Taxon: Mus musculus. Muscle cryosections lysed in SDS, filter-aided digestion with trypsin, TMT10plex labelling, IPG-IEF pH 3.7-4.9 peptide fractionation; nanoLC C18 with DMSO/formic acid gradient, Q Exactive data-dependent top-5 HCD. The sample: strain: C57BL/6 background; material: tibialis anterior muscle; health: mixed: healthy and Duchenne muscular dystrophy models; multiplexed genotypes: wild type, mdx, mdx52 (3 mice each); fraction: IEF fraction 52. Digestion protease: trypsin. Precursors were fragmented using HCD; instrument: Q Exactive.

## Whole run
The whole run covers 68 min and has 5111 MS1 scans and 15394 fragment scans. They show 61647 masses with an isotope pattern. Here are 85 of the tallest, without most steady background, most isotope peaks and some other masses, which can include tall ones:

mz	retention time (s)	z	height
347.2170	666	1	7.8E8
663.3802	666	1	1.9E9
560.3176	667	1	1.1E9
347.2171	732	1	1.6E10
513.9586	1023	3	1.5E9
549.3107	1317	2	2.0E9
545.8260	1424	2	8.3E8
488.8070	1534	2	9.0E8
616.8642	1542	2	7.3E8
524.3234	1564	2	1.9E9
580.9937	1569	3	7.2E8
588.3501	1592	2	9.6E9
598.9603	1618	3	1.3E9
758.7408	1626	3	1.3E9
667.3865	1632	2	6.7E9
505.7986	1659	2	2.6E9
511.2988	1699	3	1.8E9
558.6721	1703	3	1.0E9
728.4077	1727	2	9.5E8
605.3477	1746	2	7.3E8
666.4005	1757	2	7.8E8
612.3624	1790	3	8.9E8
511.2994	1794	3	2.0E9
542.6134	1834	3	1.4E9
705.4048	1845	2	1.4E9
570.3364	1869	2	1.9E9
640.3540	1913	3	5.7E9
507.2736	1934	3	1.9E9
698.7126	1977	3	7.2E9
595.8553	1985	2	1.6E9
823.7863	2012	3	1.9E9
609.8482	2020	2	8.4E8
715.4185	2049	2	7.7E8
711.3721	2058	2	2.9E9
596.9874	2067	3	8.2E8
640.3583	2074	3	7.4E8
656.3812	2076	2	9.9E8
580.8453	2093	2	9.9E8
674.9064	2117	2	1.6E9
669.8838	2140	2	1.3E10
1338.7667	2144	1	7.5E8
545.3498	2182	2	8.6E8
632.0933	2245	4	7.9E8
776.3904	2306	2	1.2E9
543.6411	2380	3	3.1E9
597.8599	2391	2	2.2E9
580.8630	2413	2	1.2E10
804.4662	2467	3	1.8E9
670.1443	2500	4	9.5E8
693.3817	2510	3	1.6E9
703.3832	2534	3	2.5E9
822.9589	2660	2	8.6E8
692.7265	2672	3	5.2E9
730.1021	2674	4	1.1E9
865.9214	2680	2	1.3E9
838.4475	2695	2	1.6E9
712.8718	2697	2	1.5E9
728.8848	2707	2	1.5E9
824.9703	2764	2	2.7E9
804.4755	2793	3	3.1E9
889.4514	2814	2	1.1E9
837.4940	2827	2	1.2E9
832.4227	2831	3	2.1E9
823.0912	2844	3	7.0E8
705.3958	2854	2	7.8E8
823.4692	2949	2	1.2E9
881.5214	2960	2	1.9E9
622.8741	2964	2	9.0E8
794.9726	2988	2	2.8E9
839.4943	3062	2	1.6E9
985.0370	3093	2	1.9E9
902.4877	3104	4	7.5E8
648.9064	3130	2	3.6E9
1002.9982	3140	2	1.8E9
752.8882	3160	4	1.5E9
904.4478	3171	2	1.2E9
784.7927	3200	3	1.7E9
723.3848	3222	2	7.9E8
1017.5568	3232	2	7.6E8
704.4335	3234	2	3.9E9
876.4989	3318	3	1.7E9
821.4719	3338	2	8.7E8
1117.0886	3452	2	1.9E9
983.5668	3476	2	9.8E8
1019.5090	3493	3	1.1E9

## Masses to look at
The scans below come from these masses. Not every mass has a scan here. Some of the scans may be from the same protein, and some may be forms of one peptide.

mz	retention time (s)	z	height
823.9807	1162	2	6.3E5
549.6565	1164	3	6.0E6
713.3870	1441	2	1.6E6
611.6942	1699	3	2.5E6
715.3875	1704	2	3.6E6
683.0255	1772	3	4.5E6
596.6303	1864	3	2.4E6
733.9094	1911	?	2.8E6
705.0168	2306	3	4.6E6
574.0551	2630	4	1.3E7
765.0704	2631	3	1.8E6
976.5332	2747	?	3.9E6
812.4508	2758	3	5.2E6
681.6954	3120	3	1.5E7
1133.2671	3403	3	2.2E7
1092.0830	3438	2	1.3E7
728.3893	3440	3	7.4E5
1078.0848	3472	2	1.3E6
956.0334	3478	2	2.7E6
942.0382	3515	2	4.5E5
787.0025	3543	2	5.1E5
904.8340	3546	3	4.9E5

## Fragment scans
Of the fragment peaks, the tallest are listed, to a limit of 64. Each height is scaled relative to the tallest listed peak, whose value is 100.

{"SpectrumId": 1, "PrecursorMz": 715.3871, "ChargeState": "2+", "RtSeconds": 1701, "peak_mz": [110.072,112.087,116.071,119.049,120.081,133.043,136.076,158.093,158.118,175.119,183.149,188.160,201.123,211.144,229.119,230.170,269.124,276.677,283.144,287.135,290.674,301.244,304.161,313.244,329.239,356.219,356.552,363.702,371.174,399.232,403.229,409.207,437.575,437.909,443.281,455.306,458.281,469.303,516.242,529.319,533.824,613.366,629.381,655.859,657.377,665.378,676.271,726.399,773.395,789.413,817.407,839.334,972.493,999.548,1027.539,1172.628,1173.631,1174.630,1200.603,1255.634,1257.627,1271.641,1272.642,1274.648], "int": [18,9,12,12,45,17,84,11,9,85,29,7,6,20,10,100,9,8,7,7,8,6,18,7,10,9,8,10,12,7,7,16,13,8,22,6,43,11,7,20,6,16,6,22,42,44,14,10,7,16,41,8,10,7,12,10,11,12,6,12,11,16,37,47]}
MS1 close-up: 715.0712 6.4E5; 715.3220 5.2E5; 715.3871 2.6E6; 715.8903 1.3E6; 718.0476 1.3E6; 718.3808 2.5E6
Putative IDs: {"(tmt)-K(succ)AQC(cam)PIVER": "90%"}
Assigned peaks:
  175.119 y1+ +R
  304.161 y2+ +E
  403.229 y3+ +V
  613.366 y5+ +PI
  773.395 y6+ +C(cam)
  972.493 y8+ +AQ
  458.281 b1+ +(tmt)-K(succ)
  529.319 b2+ +A
  657.377 b3+ +Q
  817.407 b4+ +C(cam)
  409.207 b4++
  1027.539 b6+ +PI
  158.093 y1-NH3+
  287.135 y2-NH3+
  629.381 a3+
  789.413 a4+
  999.548 a6+
  371.174 int(C(cam)PI)
  112.087 immonium R-NH3
  133.043 immonium C(cam)
  230.170 tag ion

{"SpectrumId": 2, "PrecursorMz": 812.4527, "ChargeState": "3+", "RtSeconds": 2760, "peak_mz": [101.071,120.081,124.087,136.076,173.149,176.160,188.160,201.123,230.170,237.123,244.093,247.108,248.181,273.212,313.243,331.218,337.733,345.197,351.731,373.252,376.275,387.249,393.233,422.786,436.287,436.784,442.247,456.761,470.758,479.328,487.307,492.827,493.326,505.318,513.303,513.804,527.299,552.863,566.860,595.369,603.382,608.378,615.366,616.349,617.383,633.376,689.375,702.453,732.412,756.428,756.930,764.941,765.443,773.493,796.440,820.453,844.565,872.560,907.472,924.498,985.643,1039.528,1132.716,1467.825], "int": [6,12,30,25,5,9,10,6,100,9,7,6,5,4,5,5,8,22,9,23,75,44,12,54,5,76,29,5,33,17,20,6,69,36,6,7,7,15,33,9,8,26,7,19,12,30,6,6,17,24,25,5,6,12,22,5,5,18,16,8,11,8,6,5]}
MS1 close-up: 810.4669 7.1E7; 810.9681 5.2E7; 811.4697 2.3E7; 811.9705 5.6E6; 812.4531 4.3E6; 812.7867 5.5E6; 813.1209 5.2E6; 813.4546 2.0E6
Putative IDs: {"(tmt)-DK(tmt)AVLFTYDQYQEK(tmt)": "99%"}
Assigned peaks:
  376.275 y1+ +K(tmt)
  505.318 y2+ +E
  633.376 y3+ +Q
  796.440 y4+ +Y
  924.498 y5+ +Q
  1039.528 y6+ +D
  345.197 b1+ +(tmt)-D
  702.453 b2+ +K(tmt)
  351.731 b2++
  773.493 b3+ +A
  387.249 b3++
  872.560 b4+ +V
  436.784 b4++
  985.643 b5+ +L
  493.326 b5++
  1132.716 b6+ +F
  566.860 b6++
  617.383 b7++ +T
  756.428 b9++ +YD
  820.453 b10++ +Q
  487.307 y2-H2O+
  615.366 y3-H2O+
  616.349 y3-NH3+
  907.472 y5-NH3+
  608.378 b7-H2O++
  844.565 a4+
  244.093 int(DQ)
  101.071 immonium Q
  120.081 immonium F
  136.076 immonium Y
  230.170 tag ion
  756.930 b9++ M+1

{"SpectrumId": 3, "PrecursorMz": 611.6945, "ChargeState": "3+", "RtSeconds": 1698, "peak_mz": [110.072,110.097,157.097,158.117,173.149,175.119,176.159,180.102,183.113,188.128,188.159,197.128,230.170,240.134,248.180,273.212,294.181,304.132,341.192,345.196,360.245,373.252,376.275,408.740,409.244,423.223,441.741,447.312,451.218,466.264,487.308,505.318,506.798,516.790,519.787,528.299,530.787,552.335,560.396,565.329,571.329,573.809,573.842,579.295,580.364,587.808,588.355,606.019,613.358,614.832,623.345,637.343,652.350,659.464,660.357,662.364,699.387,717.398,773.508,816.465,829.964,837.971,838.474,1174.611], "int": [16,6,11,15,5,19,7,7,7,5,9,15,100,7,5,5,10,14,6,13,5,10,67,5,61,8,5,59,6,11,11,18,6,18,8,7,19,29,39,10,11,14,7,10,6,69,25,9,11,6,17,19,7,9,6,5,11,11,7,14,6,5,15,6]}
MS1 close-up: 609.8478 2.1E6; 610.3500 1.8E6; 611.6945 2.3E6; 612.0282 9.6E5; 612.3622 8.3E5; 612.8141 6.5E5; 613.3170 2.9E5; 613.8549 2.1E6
Putative IDs: {"(tmt)-DK(tmt)DNENVIAK(tmt)": "99%"}
Assigned peaks:
  376.275 y1+ +K(tmt)
  447.312 y2+ +A
  560.396 y3+ +I
  659.464 y4+ +V
  773.508 y5+ +N
  345.196 b1+ +(tmt)-D
  409.244 b3++ +K(tmt)D
  466.264 b4++ +N
  530.787 b5++ +E
  1174.611 b6+ +N
  587.808 b6++
  637.343 b7++ +V
  579.295 b6-NH3++
  606.019 p-NH3+++
  230.170 tag ion

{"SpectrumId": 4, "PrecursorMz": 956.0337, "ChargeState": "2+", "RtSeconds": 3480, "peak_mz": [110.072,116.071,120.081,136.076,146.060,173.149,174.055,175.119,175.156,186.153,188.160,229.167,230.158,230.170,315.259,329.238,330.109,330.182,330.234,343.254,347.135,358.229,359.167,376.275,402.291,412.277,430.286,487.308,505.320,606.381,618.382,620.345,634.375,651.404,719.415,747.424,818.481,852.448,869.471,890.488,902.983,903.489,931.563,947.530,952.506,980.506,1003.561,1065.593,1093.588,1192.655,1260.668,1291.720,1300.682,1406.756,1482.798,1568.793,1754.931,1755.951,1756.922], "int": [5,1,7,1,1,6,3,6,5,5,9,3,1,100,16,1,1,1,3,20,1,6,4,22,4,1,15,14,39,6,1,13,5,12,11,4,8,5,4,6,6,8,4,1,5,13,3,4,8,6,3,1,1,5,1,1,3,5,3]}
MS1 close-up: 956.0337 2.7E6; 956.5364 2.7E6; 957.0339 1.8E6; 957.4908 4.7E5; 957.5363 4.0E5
Putative IDs: {"(tmt)-LSGFW(diox)QLVVDEK(tmt)": "90%"}
Assigned peaks:
  376.275 y1+ +K(tmt)
  505.320 y2+ +E
  620.345 y3+ +D
  719.415 y4+ +V
  818.481 y5+ +V
  931.563 y6+ +L
  343.254 b1+ +(tmt)-L
  430.286 b2+ +S
  487.308 b3+ +G
  634.375 b4+ +F
  852.448 b5+ +W(diox)
  980.506 b6+ +Q
  1093.588 b7+ +L
  1192.655 b8+ +V
  1291.720 b9+ +V
  1406.756 b10+ +D
  1260.668 y8-NH3+
  412.277 b2-H2O+
  315.259 a1+
  402.291 a2+
  606.381 a4+
  952.506 a6+
  1065.593 a7+
  947.530 p-NH3++
  347.135 int(W(diox)Q)
  120.081 immonium F
  230.170 tag ion

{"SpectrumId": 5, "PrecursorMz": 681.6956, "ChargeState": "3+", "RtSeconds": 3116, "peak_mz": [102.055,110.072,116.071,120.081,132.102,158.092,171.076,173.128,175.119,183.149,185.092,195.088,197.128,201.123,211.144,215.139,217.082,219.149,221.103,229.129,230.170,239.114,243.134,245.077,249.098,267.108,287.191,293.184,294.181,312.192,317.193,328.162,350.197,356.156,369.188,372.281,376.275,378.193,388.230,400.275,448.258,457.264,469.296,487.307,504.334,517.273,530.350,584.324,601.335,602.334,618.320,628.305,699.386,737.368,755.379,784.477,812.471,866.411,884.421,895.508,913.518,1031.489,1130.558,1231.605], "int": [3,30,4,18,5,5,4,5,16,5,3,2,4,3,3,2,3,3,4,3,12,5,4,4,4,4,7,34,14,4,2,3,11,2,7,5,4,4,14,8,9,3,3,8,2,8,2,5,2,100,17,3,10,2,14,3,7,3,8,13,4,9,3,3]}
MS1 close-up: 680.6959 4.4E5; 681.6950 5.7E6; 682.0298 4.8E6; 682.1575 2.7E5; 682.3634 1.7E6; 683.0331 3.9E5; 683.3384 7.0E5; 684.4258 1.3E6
Putative IDs: {"(tmt)-GISDPLTVFEHTEAAAR": "99%"}
Assigned peaks:
  175.119 y1+ +R
  317.193 y3+ +AA
  388.230 y4+ +A
  517.273 y5+ +E
  618.320 y6+ +T
  755.379 y7+ +H
  378.193 y7++
  884.421 y8+ +E
  1031.489 y9+ +F
  1130.558 y10+ +V
  1231.605 y11+ +T
  287.191 b1+ +(tmt)-G
  400.275 b2+ +I
  487.307 b3+ +S
  602.334 b4+ +D
  699.386 b5+ +P
  812.471 b6+ +L
  913.518 b7+ +T
  158.092 y1-NH3+
  229.129 y2-NH3+
  737.368 y7-H2O+
  369.188 y7-H2O++
  866.411 y8-H2O+
  469.296 b3-H2O+
  584.324 b4-H2O+
  895.508 b7-H2O+
  372.281 a2+
  784.477 a6+
  173.128 int(IS-CO)
  183.149 int(PL-CO)
  197.128 int(LT-H2O)
  201.123 int(IS)
  211.144 int(PL)
  215.139 int(LT)
  221.103 int(HT-H2O)
  239.114 int(HT)
  249.098 int(EH-H2O)
  267.108 int(EH)
  294.181 int(PLT-H2O)
  312.192 int(PLT)
  102.055 immonium E
  110.072 immonium H
  120.081 immonium F
  230.170 tag ion

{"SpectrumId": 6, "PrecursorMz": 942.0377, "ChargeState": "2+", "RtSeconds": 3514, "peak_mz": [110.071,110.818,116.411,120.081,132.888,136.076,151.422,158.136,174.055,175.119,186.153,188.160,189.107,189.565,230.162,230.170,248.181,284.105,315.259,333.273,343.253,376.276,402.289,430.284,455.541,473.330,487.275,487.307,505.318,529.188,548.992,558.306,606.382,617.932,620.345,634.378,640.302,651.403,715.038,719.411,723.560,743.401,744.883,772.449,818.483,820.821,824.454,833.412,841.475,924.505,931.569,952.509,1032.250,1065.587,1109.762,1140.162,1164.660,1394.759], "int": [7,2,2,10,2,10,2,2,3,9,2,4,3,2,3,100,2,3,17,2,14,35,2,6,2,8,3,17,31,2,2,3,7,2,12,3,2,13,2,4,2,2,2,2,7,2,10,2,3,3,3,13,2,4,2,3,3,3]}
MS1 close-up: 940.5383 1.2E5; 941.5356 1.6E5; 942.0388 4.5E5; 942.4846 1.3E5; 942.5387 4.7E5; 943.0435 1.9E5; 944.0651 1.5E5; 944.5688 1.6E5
Against scan 4, this peptide measures about 27.99 Da lighter. Recurring here: that scan's b3+, b4+, y1+, y2+, y3+, y4+, y5+ and y6+. Moved by the same mass: that scan's b5+ to 824.454, b6+ to 952.509, b7+ to 1065.587, b8+ to 1164.660.
Putative IDs: {"(tmt)-LSGFW(kyn)QLVVDEK(tmt)": "90%"}
Assigned peaks:
  376.276 y1+ +K(tmt)
  505.318 y2+ +E
  620.345 y3+ +D
  719.411 y4+ +V
  818.483 y5+ +V
  931.569 y6+ +L
  343.253 b1+ +(tmt)-L
  430.284 b2+ +S
  487.307 b3+ +G
  634.378 b4+ +F
  824.454 b5+ +W(kyn)
  952.509 b6+ +Q
  1065.587 b7+ +L
  1164.660 b8+ +V
  315.259 a1+
  402.289 a2+
  606.382 a4+
  120.081 immonium F
  230.170 tag ion

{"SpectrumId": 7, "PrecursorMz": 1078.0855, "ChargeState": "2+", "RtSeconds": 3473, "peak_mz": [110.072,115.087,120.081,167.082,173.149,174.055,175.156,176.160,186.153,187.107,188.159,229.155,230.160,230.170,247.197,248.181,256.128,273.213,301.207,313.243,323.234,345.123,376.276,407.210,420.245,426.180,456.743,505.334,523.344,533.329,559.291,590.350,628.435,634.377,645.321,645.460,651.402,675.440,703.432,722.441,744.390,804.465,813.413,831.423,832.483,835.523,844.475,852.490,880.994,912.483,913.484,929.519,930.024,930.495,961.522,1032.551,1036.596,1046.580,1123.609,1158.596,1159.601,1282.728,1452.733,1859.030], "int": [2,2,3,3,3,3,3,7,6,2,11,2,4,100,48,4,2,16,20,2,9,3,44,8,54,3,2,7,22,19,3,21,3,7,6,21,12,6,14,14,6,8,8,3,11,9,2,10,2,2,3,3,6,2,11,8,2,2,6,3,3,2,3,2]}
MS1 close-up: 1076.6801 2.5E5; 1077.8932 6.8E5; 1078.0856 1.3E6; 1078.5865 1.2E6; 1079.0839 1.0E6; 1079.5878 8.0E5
Putative IDs: {"(tmt)-W(kyn)LGLEEAC(cam)QLAQFK(tmt)": "90%"}
Assigned peaks:
  376.276 y1+ +K(tmt)
  523.344 y2+ +F
  651.402 y3+ +Q
  722.441 y4+ +A
  835.523 y5+ +L
  1123.609 y7+ +C(cam)Q
  1452.733 y10+ +EEA
  420.245 b1+ +(tmt)-W(kyn)
  533.329 b2+ +L
  590.350 b3+ +G
  703.432 b4+ +L
  832.483 b5+ +E
  961.522 b6+ +E
  1032.551 b7+ +A
  634.377 y3-NH3+
  505.334 a2+
  675.440 a4+
  120.081 immonium F
  230.170 tag ion

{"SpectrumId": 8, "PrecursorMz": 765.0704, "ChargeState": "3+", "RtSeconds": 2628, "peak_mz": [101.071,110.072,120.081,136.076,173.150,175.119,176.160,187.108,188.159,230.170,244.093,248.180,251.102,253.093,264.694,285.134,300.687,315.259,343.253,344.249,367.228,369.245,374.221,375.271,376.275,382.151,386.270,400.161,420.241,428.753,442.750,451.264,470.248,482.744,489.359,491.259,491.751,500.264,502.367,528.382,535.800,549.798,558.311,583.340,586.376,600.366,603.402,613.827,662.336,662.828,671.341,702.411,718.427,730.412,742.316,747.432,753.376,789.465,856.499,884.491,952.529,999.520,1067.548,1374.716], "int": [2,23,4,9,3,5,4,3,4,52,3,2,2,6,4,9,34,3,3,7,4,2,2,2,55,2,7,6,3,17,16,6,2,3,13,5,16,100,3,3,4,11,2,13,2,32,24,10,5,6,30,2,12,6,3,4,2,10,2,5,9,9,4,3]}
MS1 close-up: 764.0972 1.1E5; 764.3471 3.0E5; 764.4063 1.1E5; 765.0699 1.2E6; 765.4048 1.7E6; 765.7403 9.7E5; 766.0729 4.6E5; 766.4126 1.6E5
Putative IDs: {"(tmt)-RVDFHDVQDYADNIK(tmt)": "99%"}
Assigned peaks:
  376.275 y1+ +K(tmt)
  489.359 y2+ +I
  603.402 y3+ +N
  718.427 y4+ +D
  789.465 y5+ +A
  952.529 y6+ +Y
  1067.548 y7+ +D
  386.270 b1+ +(tmt)-R
  600.366 b3+ +VD
  300.687 b3++
  747.432 b4+ +F
  374.221 b4++
  884.491 b5+ +H
  442.750 b5++
  999.520 b6+ +D
  500.264 b6++
  549.798 b7++ +V
  613.827 b8++ +Q
  671.341 b9++ +D
  586.376 y3-NH3+
  583.340 b3-NH3+
  730.412 b4-NH3+
  491.259 b6-H2O++
  491.751 b6-NH3++
  662.336 b9-H2O++
  662.828 b9-NH3++
  856.499 a5+
  244.093 int(QD)
  253.093 int(HD)
  285.134 int(FH)
  400.161 int(DFH)
  101.071 immonium Q
  110.072 immonium H
  120.081 immonium F
  136.076 immonium Y
  230.170 tag ion

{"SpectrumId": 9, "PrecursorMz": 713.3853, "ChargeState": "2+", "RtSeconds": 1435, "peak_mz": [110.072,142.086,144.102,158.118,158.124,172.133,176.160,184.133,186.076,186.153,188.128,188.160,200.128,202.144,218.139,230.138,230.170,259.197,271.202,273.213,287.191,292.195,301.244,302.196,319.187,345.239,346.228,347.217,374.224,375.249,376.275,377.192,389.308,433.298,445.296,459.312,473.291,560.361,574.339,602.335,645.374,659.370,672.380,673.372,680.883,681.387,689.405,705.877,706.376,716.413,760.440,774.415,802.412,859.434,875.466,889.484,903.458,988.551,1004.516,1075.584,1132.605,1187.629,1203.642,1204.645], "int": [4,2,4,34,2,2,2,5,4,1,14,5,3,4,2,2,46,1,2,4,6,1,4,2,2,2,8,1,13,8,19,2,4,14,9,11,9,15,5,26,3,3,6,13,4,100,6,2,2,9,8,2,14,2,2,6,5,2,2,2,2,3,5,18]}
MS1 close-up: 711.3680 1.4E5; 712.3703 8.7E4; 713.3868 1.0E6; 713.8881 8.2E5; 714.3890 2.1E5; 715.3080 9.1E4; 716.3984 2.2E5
Putative IDs: {"(tmt)-GSVEAETM(ox)K(tmt)": "99%"}
Assigned peaks:
  376.275 y1+ +K(tmt)
  287.191 b1+ +(tmt)-G
  374.224 b2+ +S
  473.291 b3+ +V
  602.335 b4+ +E
  673.372 b5+ +A
  802.412 b6+ +E
  903.458 b7+ +T
  459.312 y2-CH4SO+
  560.361 y3-CH4SO+
  689.405 y4-CH4SO+
  760.440 y5-CH4SO+
  889.484 y6-CH4SO+
  988.551 y7-CH4SO+
  1075.584 y8-CH4SO+
  259.197 a1+
  346.228 a2+
  445.296 a3+
  574.339 a4+
  645.374 a5+
  774.415 a6+
  875.466 a7+
  681.387 p-CH4SO++
  230.170 tag ion

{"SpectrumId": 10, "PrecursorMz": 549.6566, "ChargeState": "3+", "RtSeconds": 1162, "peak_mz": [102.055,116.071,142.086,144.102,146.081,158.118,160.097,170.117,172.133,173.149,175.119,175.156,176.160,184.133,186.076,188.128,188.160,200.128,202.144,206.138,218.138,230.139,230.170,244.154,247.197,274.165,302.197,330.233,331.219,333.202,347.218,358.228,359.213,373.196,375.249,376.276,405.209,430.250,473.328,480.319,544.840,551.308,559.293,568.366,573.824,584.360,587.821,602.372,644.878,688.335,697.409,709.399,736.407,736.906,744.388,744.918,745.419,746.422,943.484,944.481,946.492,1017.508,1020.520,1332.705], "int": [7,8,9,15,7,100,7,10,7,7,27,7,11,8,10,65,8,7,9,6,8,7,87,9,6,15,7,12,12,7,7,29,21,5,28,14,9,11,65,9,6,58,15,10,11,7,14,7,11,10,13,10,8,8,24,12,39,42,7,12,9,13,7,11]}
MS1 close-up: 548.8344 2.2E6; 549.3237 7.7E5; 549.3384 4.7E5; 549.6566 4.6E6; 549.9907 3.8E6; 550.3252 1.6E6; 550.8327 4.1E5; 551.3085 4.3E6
Putative IDs: {"(tmt)-EAEEK(tmt)EPK(tmt)": "99%"}
Assigned peaks:
  376.276 y1+ +K(tmt)
  473.328 y2+ +P
  602.372 y3+ +E
  480.319 y4++ +K(tmt)
  544.840 y5++ +E
  644.878 y7++ +AE
  359.213 b1+ +(tmt)-E
  430.250 b2+ +A
  559.293 b3+ +E
  688.335 b4+ +E
  587.821 b6++ +K(tmt)E
  584.360 y3-H2O+
  331.219 a1+
  102.055 immonium E
  230.170 tag ion

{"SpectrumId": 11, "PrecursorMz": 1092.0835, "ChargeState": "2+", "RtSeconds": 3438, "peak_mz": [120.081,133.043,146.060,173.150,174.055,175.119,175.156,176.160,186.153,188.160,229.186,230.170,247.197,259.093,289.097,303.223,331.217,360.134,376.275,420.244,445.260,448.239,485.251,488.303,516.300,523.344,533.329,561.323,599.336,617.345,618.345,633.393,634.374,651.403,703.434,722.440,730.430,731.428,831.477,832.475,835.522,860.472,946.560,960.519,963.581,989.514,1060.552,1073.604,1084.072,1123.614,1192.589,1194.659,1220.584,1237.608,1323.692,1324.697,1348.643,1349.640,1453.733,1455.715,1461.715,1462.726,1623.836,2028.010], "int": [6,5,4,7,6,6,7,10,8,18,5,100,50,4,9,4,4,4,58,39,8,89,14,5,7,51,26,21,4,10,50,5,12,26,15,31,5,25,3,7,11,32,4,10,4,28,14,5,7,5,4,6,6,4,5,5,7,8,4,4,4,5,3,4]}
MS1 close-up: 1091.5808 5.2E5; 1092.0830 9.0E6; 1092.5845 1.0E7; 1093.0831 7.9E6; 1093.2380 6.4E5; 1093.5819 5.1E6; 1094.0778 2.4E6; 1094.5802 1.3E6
Against scan 7, the neutral mass is about 28.00 Da heavier. The peaks in common include that scan's y1+, y2+, y3+, y4+, y5+ and y7+. Moved by the same mass: scan 7's b1+ to 448.239, b2+ to 561.323, b3+ to 618.345, b4+ to 731.428, b5+ to 860.472.
Putative IDs: {"(tmt)-W(diox)LGLEEAC(cam)QLAQFK(tmt)": "90%"}
Assigned peaks:
  376.275 y1+ +K(tmt)
  523.344 y2+ +F
  651.403 y3+ +Q
  722.440 y4+ +A
  835.522 y5+ +L
  963.581 y6+ +Q
  1123.614 y7+ +C(cam)
  1194.659 y8+ +A
  1323.692 y9+ +E
  448.239 b1+ +(tmt)-W(diox)
  561.323 b2+ +L
  618.345 b3+ +G
  731.428 b4+ +L
  860.472 b5+ +E
  989.514 b6+ +E
  1060.552 b7+ +A
  1220.584 b8+ +C(cam)
  1348.643 b9+ +Q
  1461.715 b10+ +L
  633.393 y3-H2O+
  634.374 y3-NH3+
  946.560 y6-NH3+
  420.244 a1+
  533.329 a2+
  703.434 a4+
  832.475 a5+
  1192.589 a8+
  259.093 int(EE)
  289.097 int(C(cam)Q)
  360.134 int(AC(cam)Q)
  120.081 immonium F
  133.043 immonium C(cam)
  230.170 tag ion
  1324.697 y9+ M+1
  1349.640 b9+ M+1
  1462.726 b10+ M+1

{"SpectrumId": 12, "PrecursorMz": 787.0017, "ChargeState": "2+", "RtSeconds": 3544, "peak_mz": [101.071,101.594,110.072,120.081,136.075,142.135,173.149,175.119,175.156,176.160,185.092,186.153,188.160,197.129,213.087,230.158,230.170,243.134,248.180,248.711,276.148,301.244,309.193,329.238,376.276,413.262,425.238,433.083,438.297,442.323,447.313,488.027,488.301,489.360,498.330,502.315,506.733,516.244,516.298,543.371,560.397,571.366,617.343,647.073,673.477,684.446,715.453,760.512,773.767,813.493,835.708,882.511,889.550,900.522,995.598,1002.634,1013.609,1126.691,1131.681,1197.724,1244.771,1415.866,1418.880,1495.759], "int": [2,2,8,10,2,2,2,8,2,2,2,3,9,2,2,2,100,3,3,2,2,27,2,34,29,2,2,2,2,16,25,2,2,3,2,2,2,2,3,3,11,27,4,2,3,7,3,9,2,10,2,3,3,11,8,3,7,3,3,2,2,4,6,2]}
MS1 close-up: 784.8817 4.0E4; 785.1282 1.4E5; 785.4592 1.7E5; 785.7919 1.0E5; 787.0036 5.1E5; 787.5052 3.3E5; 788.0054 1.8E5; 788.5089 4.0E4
Putative IDs: {"(tmt)-VLELESLLAK(tmt)": "99%"}
Assigned peaks:
  376.276 y1+ +K(tmt)
  447.313 y2+ +A
  560.397 y3+ +L
  673.477 y4+ +L
  760.512 y5+ +S
  889.550 y6+ +E
  1002.634 y7+ +L
  1131.681 y8+ +E
  1244.771 y9+ +L
  329.238 b1+ +(tmt)-V
  442.323 b2+ +L
  571.366 b3+ +E
  684.446 b4+ +L
  813.493 b5+ +E
  900.522 b6+ +S
  1013.609 b7+ +L
  1126.691 b8+ +L
  1197.724 b9+ +A
  882.511 b6-H2O+
  995.598 b7-H2O+
  301.244 a1+
  543.371 a3+
  243.134 int(LE)
  230.170 tag ion

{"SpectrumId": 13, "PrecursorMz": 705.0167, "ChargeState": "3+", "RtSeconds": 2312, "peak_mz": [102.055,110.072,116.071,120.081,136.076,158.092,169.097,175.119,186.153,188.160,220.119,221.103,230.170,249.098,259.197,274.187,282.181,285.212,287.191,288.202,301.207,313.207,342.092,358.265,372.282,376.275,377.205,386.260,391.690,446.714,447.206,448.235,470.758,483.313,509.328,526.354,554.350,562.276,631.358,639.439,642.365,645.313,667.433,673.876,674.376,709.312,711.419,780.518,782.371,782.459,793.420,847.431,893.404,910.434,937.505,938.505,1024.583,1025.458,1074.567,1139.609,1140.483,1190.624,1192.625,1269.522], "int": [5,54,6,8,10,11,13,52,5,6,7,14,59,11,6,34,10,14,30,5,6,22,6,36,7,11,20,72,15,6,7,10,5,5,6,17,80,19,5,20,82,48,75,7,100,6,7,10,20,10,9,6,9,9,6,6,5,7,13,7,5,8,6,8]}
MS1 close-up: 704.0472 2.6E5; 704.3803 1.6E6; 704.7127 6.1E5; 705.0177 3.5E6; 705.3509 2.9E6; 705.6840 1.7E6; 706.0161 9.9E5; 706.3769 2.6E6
Putative IDs: {"(tmt)-GVPALIEN(deam)DQHM(ox)NC(cam)IR": "95%"}
Assigned peaks:
  175.119 y1+ +R
  288.202 y2+ +I
  448.235 y3+ +C(cam)
  562.276 y4+ +N
  709.312 y5+ +M(ox)
  287.191 b1+ +(tmt)-G
  386.260 b2+ +V
  483.313 b3+ +P
  554.350 b4+ +A
  667.433 b5+ +L
  780.518 b6+ +I
  1024.583 b8+ +EN(deam)
  1139.609 b9+ +D
  158.092 y1-NH3+
  645.313 y5-CH4SO+
  782.371 y6-CH4SO+
  910.434 y7-CH4SO+
  1025.458 y8-CH4SO+
  1140.483 y9-CH4SO+
  1269.522 y10-CH4SO+
  259.197 a1+
  358.265 a2+
  526.354 a4+
  639.439 a5+
  169.097 int(PA)
  282.181 int(PAL)
  102.055 immonium E
  110.072 immonium H
  230.170 tag ion

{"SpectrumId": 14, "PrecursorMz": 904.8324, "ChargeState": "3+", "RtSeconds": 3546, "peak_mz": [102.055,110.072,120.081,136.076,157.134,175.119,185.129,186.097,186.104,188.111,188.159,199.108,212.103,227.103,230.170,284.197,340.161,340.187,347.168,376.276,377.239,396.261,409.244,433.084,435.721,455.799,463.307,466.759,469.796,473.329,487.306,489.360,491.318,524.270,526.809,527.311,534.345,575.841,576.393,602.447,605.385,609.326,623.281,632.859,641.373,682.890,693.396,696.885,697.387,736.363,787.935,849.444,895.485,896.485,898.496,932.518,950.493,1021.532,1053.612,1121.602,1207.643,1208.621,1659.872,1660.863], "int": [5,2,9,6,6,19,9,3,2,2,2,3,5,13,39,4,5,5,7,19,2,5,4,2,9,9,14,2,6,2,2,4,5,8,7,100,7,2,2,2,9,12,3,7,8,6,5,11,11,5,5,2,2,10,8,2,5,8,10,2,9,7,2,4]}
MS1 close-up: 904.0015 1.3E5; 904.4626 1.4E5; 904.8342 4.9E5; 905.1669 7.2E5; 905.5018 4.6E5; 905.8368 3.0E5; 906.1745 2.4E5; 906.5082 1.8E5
Putative IDs: {"(tmt)-FK(tmt)GFDPNQISVATLLFEGDR": "99%"}
Assigned peaks:
  175.119 y1+ +R
  347.168 y3+ +GD
  623.281 y5+ +FE
  736.363 y6+ +L
  849.444 y7+ +L
  950.493 y8+ +T
  1021.532 y9+ +A
  1207.643 y11+ +SV
  1659.872 y15+
  377.239 b1+ +(tmt)-F
  396.261 b3++ +K(tmt)G
  469.796 b4++ +F
  1053.612 b5+ +D
  527.311 b5++
  575.841 b6++ +P
  632.859 b7++ +N
  696.885 b8++ +Q
  932.518 b13++
  787.935 b10-H2O++
  212.103 int(PN)
  340.161 int(PNQ)
  102.055 immonium E
  120.081 immonium F
  230.170 tag ion
  697.387 b8++ M+1
  1660.863 y15+ M+1

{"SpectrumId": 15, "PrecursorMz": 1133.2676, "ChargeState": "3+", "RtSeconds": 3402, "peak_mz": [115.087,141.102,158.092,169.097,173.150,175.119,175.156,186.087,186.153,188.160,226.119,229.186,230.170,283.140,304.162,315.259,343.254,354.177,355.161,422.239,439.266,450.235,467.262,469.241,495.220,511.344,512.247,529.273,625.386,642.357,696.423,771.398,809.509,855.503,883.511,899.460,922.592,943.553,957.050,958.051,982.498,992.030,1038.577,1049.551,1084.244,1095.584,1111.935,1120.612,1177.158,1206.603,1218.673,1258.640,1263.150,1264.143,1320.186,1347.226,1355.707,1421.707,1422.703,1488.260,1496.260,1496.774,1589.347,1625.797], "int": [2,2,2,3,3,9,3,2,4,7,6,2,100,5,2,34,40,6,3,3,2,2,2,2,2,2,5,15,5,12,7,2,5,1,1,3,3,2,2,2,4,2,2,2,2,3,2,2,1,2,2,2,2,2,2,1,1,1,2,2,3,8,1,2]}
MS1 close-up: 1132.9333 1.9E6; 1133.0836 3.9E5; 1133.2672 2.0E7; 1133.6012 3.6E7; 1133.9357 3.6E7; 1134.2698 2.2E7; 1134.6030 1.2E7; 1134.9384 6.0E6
Putative IDs: {"(tmt)-LPANALLGEENK(tmt)GFYYLM(ox)QELPQER": "99%"}
Assigned peaks:
  175.119 y1+ +R
  304.162 y2+ +E
  529.273 y4+ +PQ
  642.357 y5+ +L
  771.398 y6+ +E
  899.460 y7+ +Q
  450.235 y7++
  343.254 b1+ +(tmt)-L
  511.344 b3+ +PA
  625.386 b4+ +N
  696.423 b5+ +A
  809.509 b6+ +L
  922.592 b7+ +L
  883.511 b13++
  957.050 b14++ +F
  1038.577 b15++ +Y
  158.092 y1-NH3+
  512.247 y4-NH3+
  982.498 y8-CH4SO+
  1095.584 y9-CH4SO+
  1258.640 y10-CH4SO+
  1421.707 y11-CH4SO+
  1625.797 y13-CH4SO+
  315.259 a1+
  1111.935 p-CH4SO+++
  141.102 int(PA-CO)
  169.097 int(PA)
  186.087 int(AN)
  226.119 int(PQ)
  283.140 int(PAN)
  354.177 int(PANA)
  355.161 int(PQE)
  467.262 int(PANAL)
  230.170 tag ion
  1422.703 y11-CH4SO+ M+1

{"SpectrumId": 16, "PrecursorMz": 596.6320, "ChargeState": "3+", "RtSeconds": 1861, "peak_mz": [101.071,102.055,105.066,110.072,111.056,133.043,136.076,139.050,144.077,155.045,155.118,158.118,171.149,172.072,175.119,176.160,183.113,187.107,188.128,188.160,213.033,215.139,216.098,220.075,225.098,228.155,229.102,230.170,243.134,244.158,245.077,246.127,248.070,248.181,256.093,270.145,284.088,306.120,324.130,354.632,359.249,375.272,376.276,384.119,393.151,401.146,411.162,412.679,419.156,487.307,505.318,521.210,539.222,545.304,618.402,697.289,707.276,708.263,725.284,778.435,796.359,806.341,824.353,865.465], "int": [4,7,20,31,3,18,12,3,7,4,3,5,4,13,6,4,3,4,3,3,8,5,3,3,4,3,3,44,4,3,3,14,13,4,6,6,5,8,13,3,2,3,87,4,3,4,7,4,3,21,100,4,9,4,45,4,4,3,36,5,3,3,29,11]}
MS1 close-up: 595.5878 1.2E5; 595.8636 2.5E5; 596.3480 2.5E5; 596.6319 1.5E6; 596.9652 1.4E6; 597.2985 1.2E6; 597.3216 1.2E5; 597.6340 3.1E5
Putative IDs: {"DAHSQGEVVSC(cam)LEK(tmt)": "99%"}
Assigned peaks:
  376.276 y1+ +K(tmt)
  505.318 y2+ +E
  618.402 y3+ +L
  778.435 y4+ +C(cam)
  865.465 y5+ +S
  324.130 b3+ +DAH
  411.162 b4+ +S
  539.222 b5+ +Q
  725.284 b7+ +GE
  824.353 b8+ +V
  412.679 b8++
  359.249 y1-NH3+
  487.307 y2-H2O+
  244.158 y2-H2O++
  306.120 b3-H2O+
  393.151 b4-H2O+
  521.210 b5-H2O+
  707.276 b7-H2O+
  708.263 b7-NH3+
  354.632 b7-NH3++
  806.341 b8-H2O+
  697.289 a7+
  796.359 a8+
  187.107 int(VS)
  215.139 int(LE-CO)
  216.098 int(SQ)
  220.075 int(SC(cam)-CO)
  225.098 int(HS)
  243.134 int(LE)
  248.070 int(SC(cam))
  101.071 immonium Q
  102.055 immonium E
  110.072 immonium H
  133.043 immonium C(cam)
  230.170 tag ion

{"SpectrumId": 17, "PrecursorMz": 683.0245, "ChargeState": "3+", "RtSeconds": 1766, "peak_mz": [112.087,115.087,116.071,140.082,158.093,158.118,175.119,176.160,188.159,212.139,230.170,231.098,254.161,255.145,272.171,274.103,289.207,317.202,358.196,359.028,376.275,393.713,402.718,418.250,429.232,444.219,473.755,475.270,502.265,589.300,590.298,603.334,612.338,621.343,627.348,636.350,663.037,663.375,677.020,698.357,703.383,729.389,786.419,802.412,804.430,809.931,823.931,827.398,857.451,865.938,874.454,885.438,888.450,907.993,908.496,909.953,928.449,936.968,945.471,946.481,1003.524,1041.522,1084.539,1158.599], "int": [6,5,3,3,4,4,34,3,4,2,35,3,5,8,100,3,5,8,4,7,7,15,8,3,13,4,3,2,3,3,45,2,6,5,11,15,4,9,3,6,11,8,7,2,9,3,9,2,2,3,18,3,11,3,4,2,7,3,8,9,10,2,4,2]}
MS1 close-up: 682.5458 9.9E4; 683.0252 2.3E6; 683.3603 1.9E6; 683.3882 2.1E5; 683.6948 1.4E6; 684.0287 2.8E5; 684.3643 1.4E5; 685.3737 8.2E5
Putative IDs: {"(tmt)-STGDITAAGVTEASREPR": "99%"}
Assigned peaks:
  175.119 y1+ +R
  272.171 y2+ +P
  358.196 y6++
  945.471 y8+ +TE
  729.389 y14++
  865.938 y17++ +TGD
  317.202 b1+ +(tmt)-S
  418.250 b2+ +T
  475.270 b3+ +G
  590.298 b4+ +D
  703.383 b5+ +I
  804.430 b6+ +T
  1003.524 b9+ +AAG
  823.931 b15++
  888.450 b16++ +E
  158.093 y1-NH3+
  254.161 y2-H2O+
  255.145 y2-NH3+
  698.357 y6-NH3+
  827.398 y7-NH3+
  928.449 y8-NH3+
  1084.539 y10-NH3+
  786.419 b6-H2O+
  857.451 b7-H2O+
  289.207 a1+
  677.020 p-H2O+++
  231.098 int(TE)
  274.103 int(TGD)
  444.219 int(EASR)
  112.087 immonium R-NH3
  230.170 tag ion
  946.481 y8+ M+1

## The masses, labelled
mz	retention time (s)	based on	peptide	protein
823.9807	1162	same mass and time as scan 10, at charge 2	(tmt)-EAEEK(tmt)EPK(tmt)	Glg1
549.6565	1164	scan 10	(tmt)-EAEEK(tmt)EPK(tmt)	Glg1
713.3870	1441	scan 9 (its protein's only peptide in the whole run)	(tmt)-GSVEAETM(ox)K(tmt)	Rnf213 (rests on one peptide)
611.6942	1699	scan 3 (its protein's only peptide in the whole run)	(tmt)-DK(tmt)DNENVIAK(tmt)	Tmf1 (rests on one peptide)
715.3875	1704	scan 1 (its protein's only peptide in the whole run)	(tmt)-K(succ)AQC(cam)PIVER	Rps5 (rests on one peptide)
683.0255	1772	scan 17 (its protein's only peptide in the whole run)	(tmt)-STGDITAAGVTEASREPR	Tjp2 (rests on one peptide)
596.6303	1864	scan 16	DAHSQGEVVSC(cam)LEK(tmt)	Glg1
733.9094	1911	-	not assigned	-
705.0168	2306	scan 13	(tmt)-GVPALIEN(deam)DQHM(ox)NC(cam)IR	Agl
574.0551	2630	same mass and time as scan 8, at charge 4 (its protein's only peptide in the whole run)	(tmt)-RVDFHDVQDYADNIK(tmt)	Rab24 (rests on one peptide)
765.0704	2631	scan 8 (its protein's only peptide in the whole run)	(tmt)-RVDFHDVQDYADNIK(tmt)	Rab24 (rests on one peptide)
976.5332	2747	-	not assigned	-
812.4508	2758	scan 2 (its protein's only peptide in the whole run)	(tmt)-DK(tmt)AVLFTYDQYQEK(tmt)	Adipoq (rests on one peptide)
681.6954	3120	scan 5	(tmt)-GISDPLTVFEHTEAAAR	Agps
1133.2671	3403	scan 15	(tmt)-LPANALLGEENK(tmt)GFYYLM(ox)QELPQER	Acadl
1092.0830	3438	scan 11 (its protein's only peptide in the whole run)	(tmt)-W(diox)LGLEEAC(cam)QLAQFK(tmt)	Nudt2 (rests on one peptide)
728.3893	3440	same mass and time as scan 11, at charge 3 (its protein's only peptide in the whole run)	(tmt)-W(diox)LGLEEAC(cam)QLAQFK(tmt)	Nudt2 (rests on one peptide)
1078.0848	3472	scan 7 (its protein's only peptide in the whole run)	(tmt)-W(kyn)LGLEEAC(cam)QLAQFK(tmt)	Nudt2 (rests on one peptide)
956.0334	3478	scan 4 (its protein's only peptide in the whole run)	(tmt)-LSGFW(diox)QLVVDEK(tmt)	Gcn1 (rests on one peptide)
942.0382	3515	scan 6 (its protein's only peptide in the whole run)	(tmt)-LSGFW(kyn)QLVVDEK(tmt)	Gcn1 (rests on one peptide)
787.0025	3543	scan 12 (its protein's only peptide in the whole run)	(tmt)-VLELESLLAK(tmt)	Tsc1 (rests on one peptide)
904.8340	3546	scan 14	(tmt)-FK(tmt)GFDPNQISVATLLFEGDR	Agps

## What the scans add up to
- Scans 5 and 14: 2 peptides of Alkyldihydroxyacetonephosphate synthase, peroxisomal (Agps, Q8C0I1). These scans cover residues 442-461 and 574-590 of its 645 residues.
- Scans 10 and 16: 2 peptides of Golgi apparatus protein 1 (Glg1, Q61543). These scans cover residues 255-268 and 273-280 of its 1175 residues.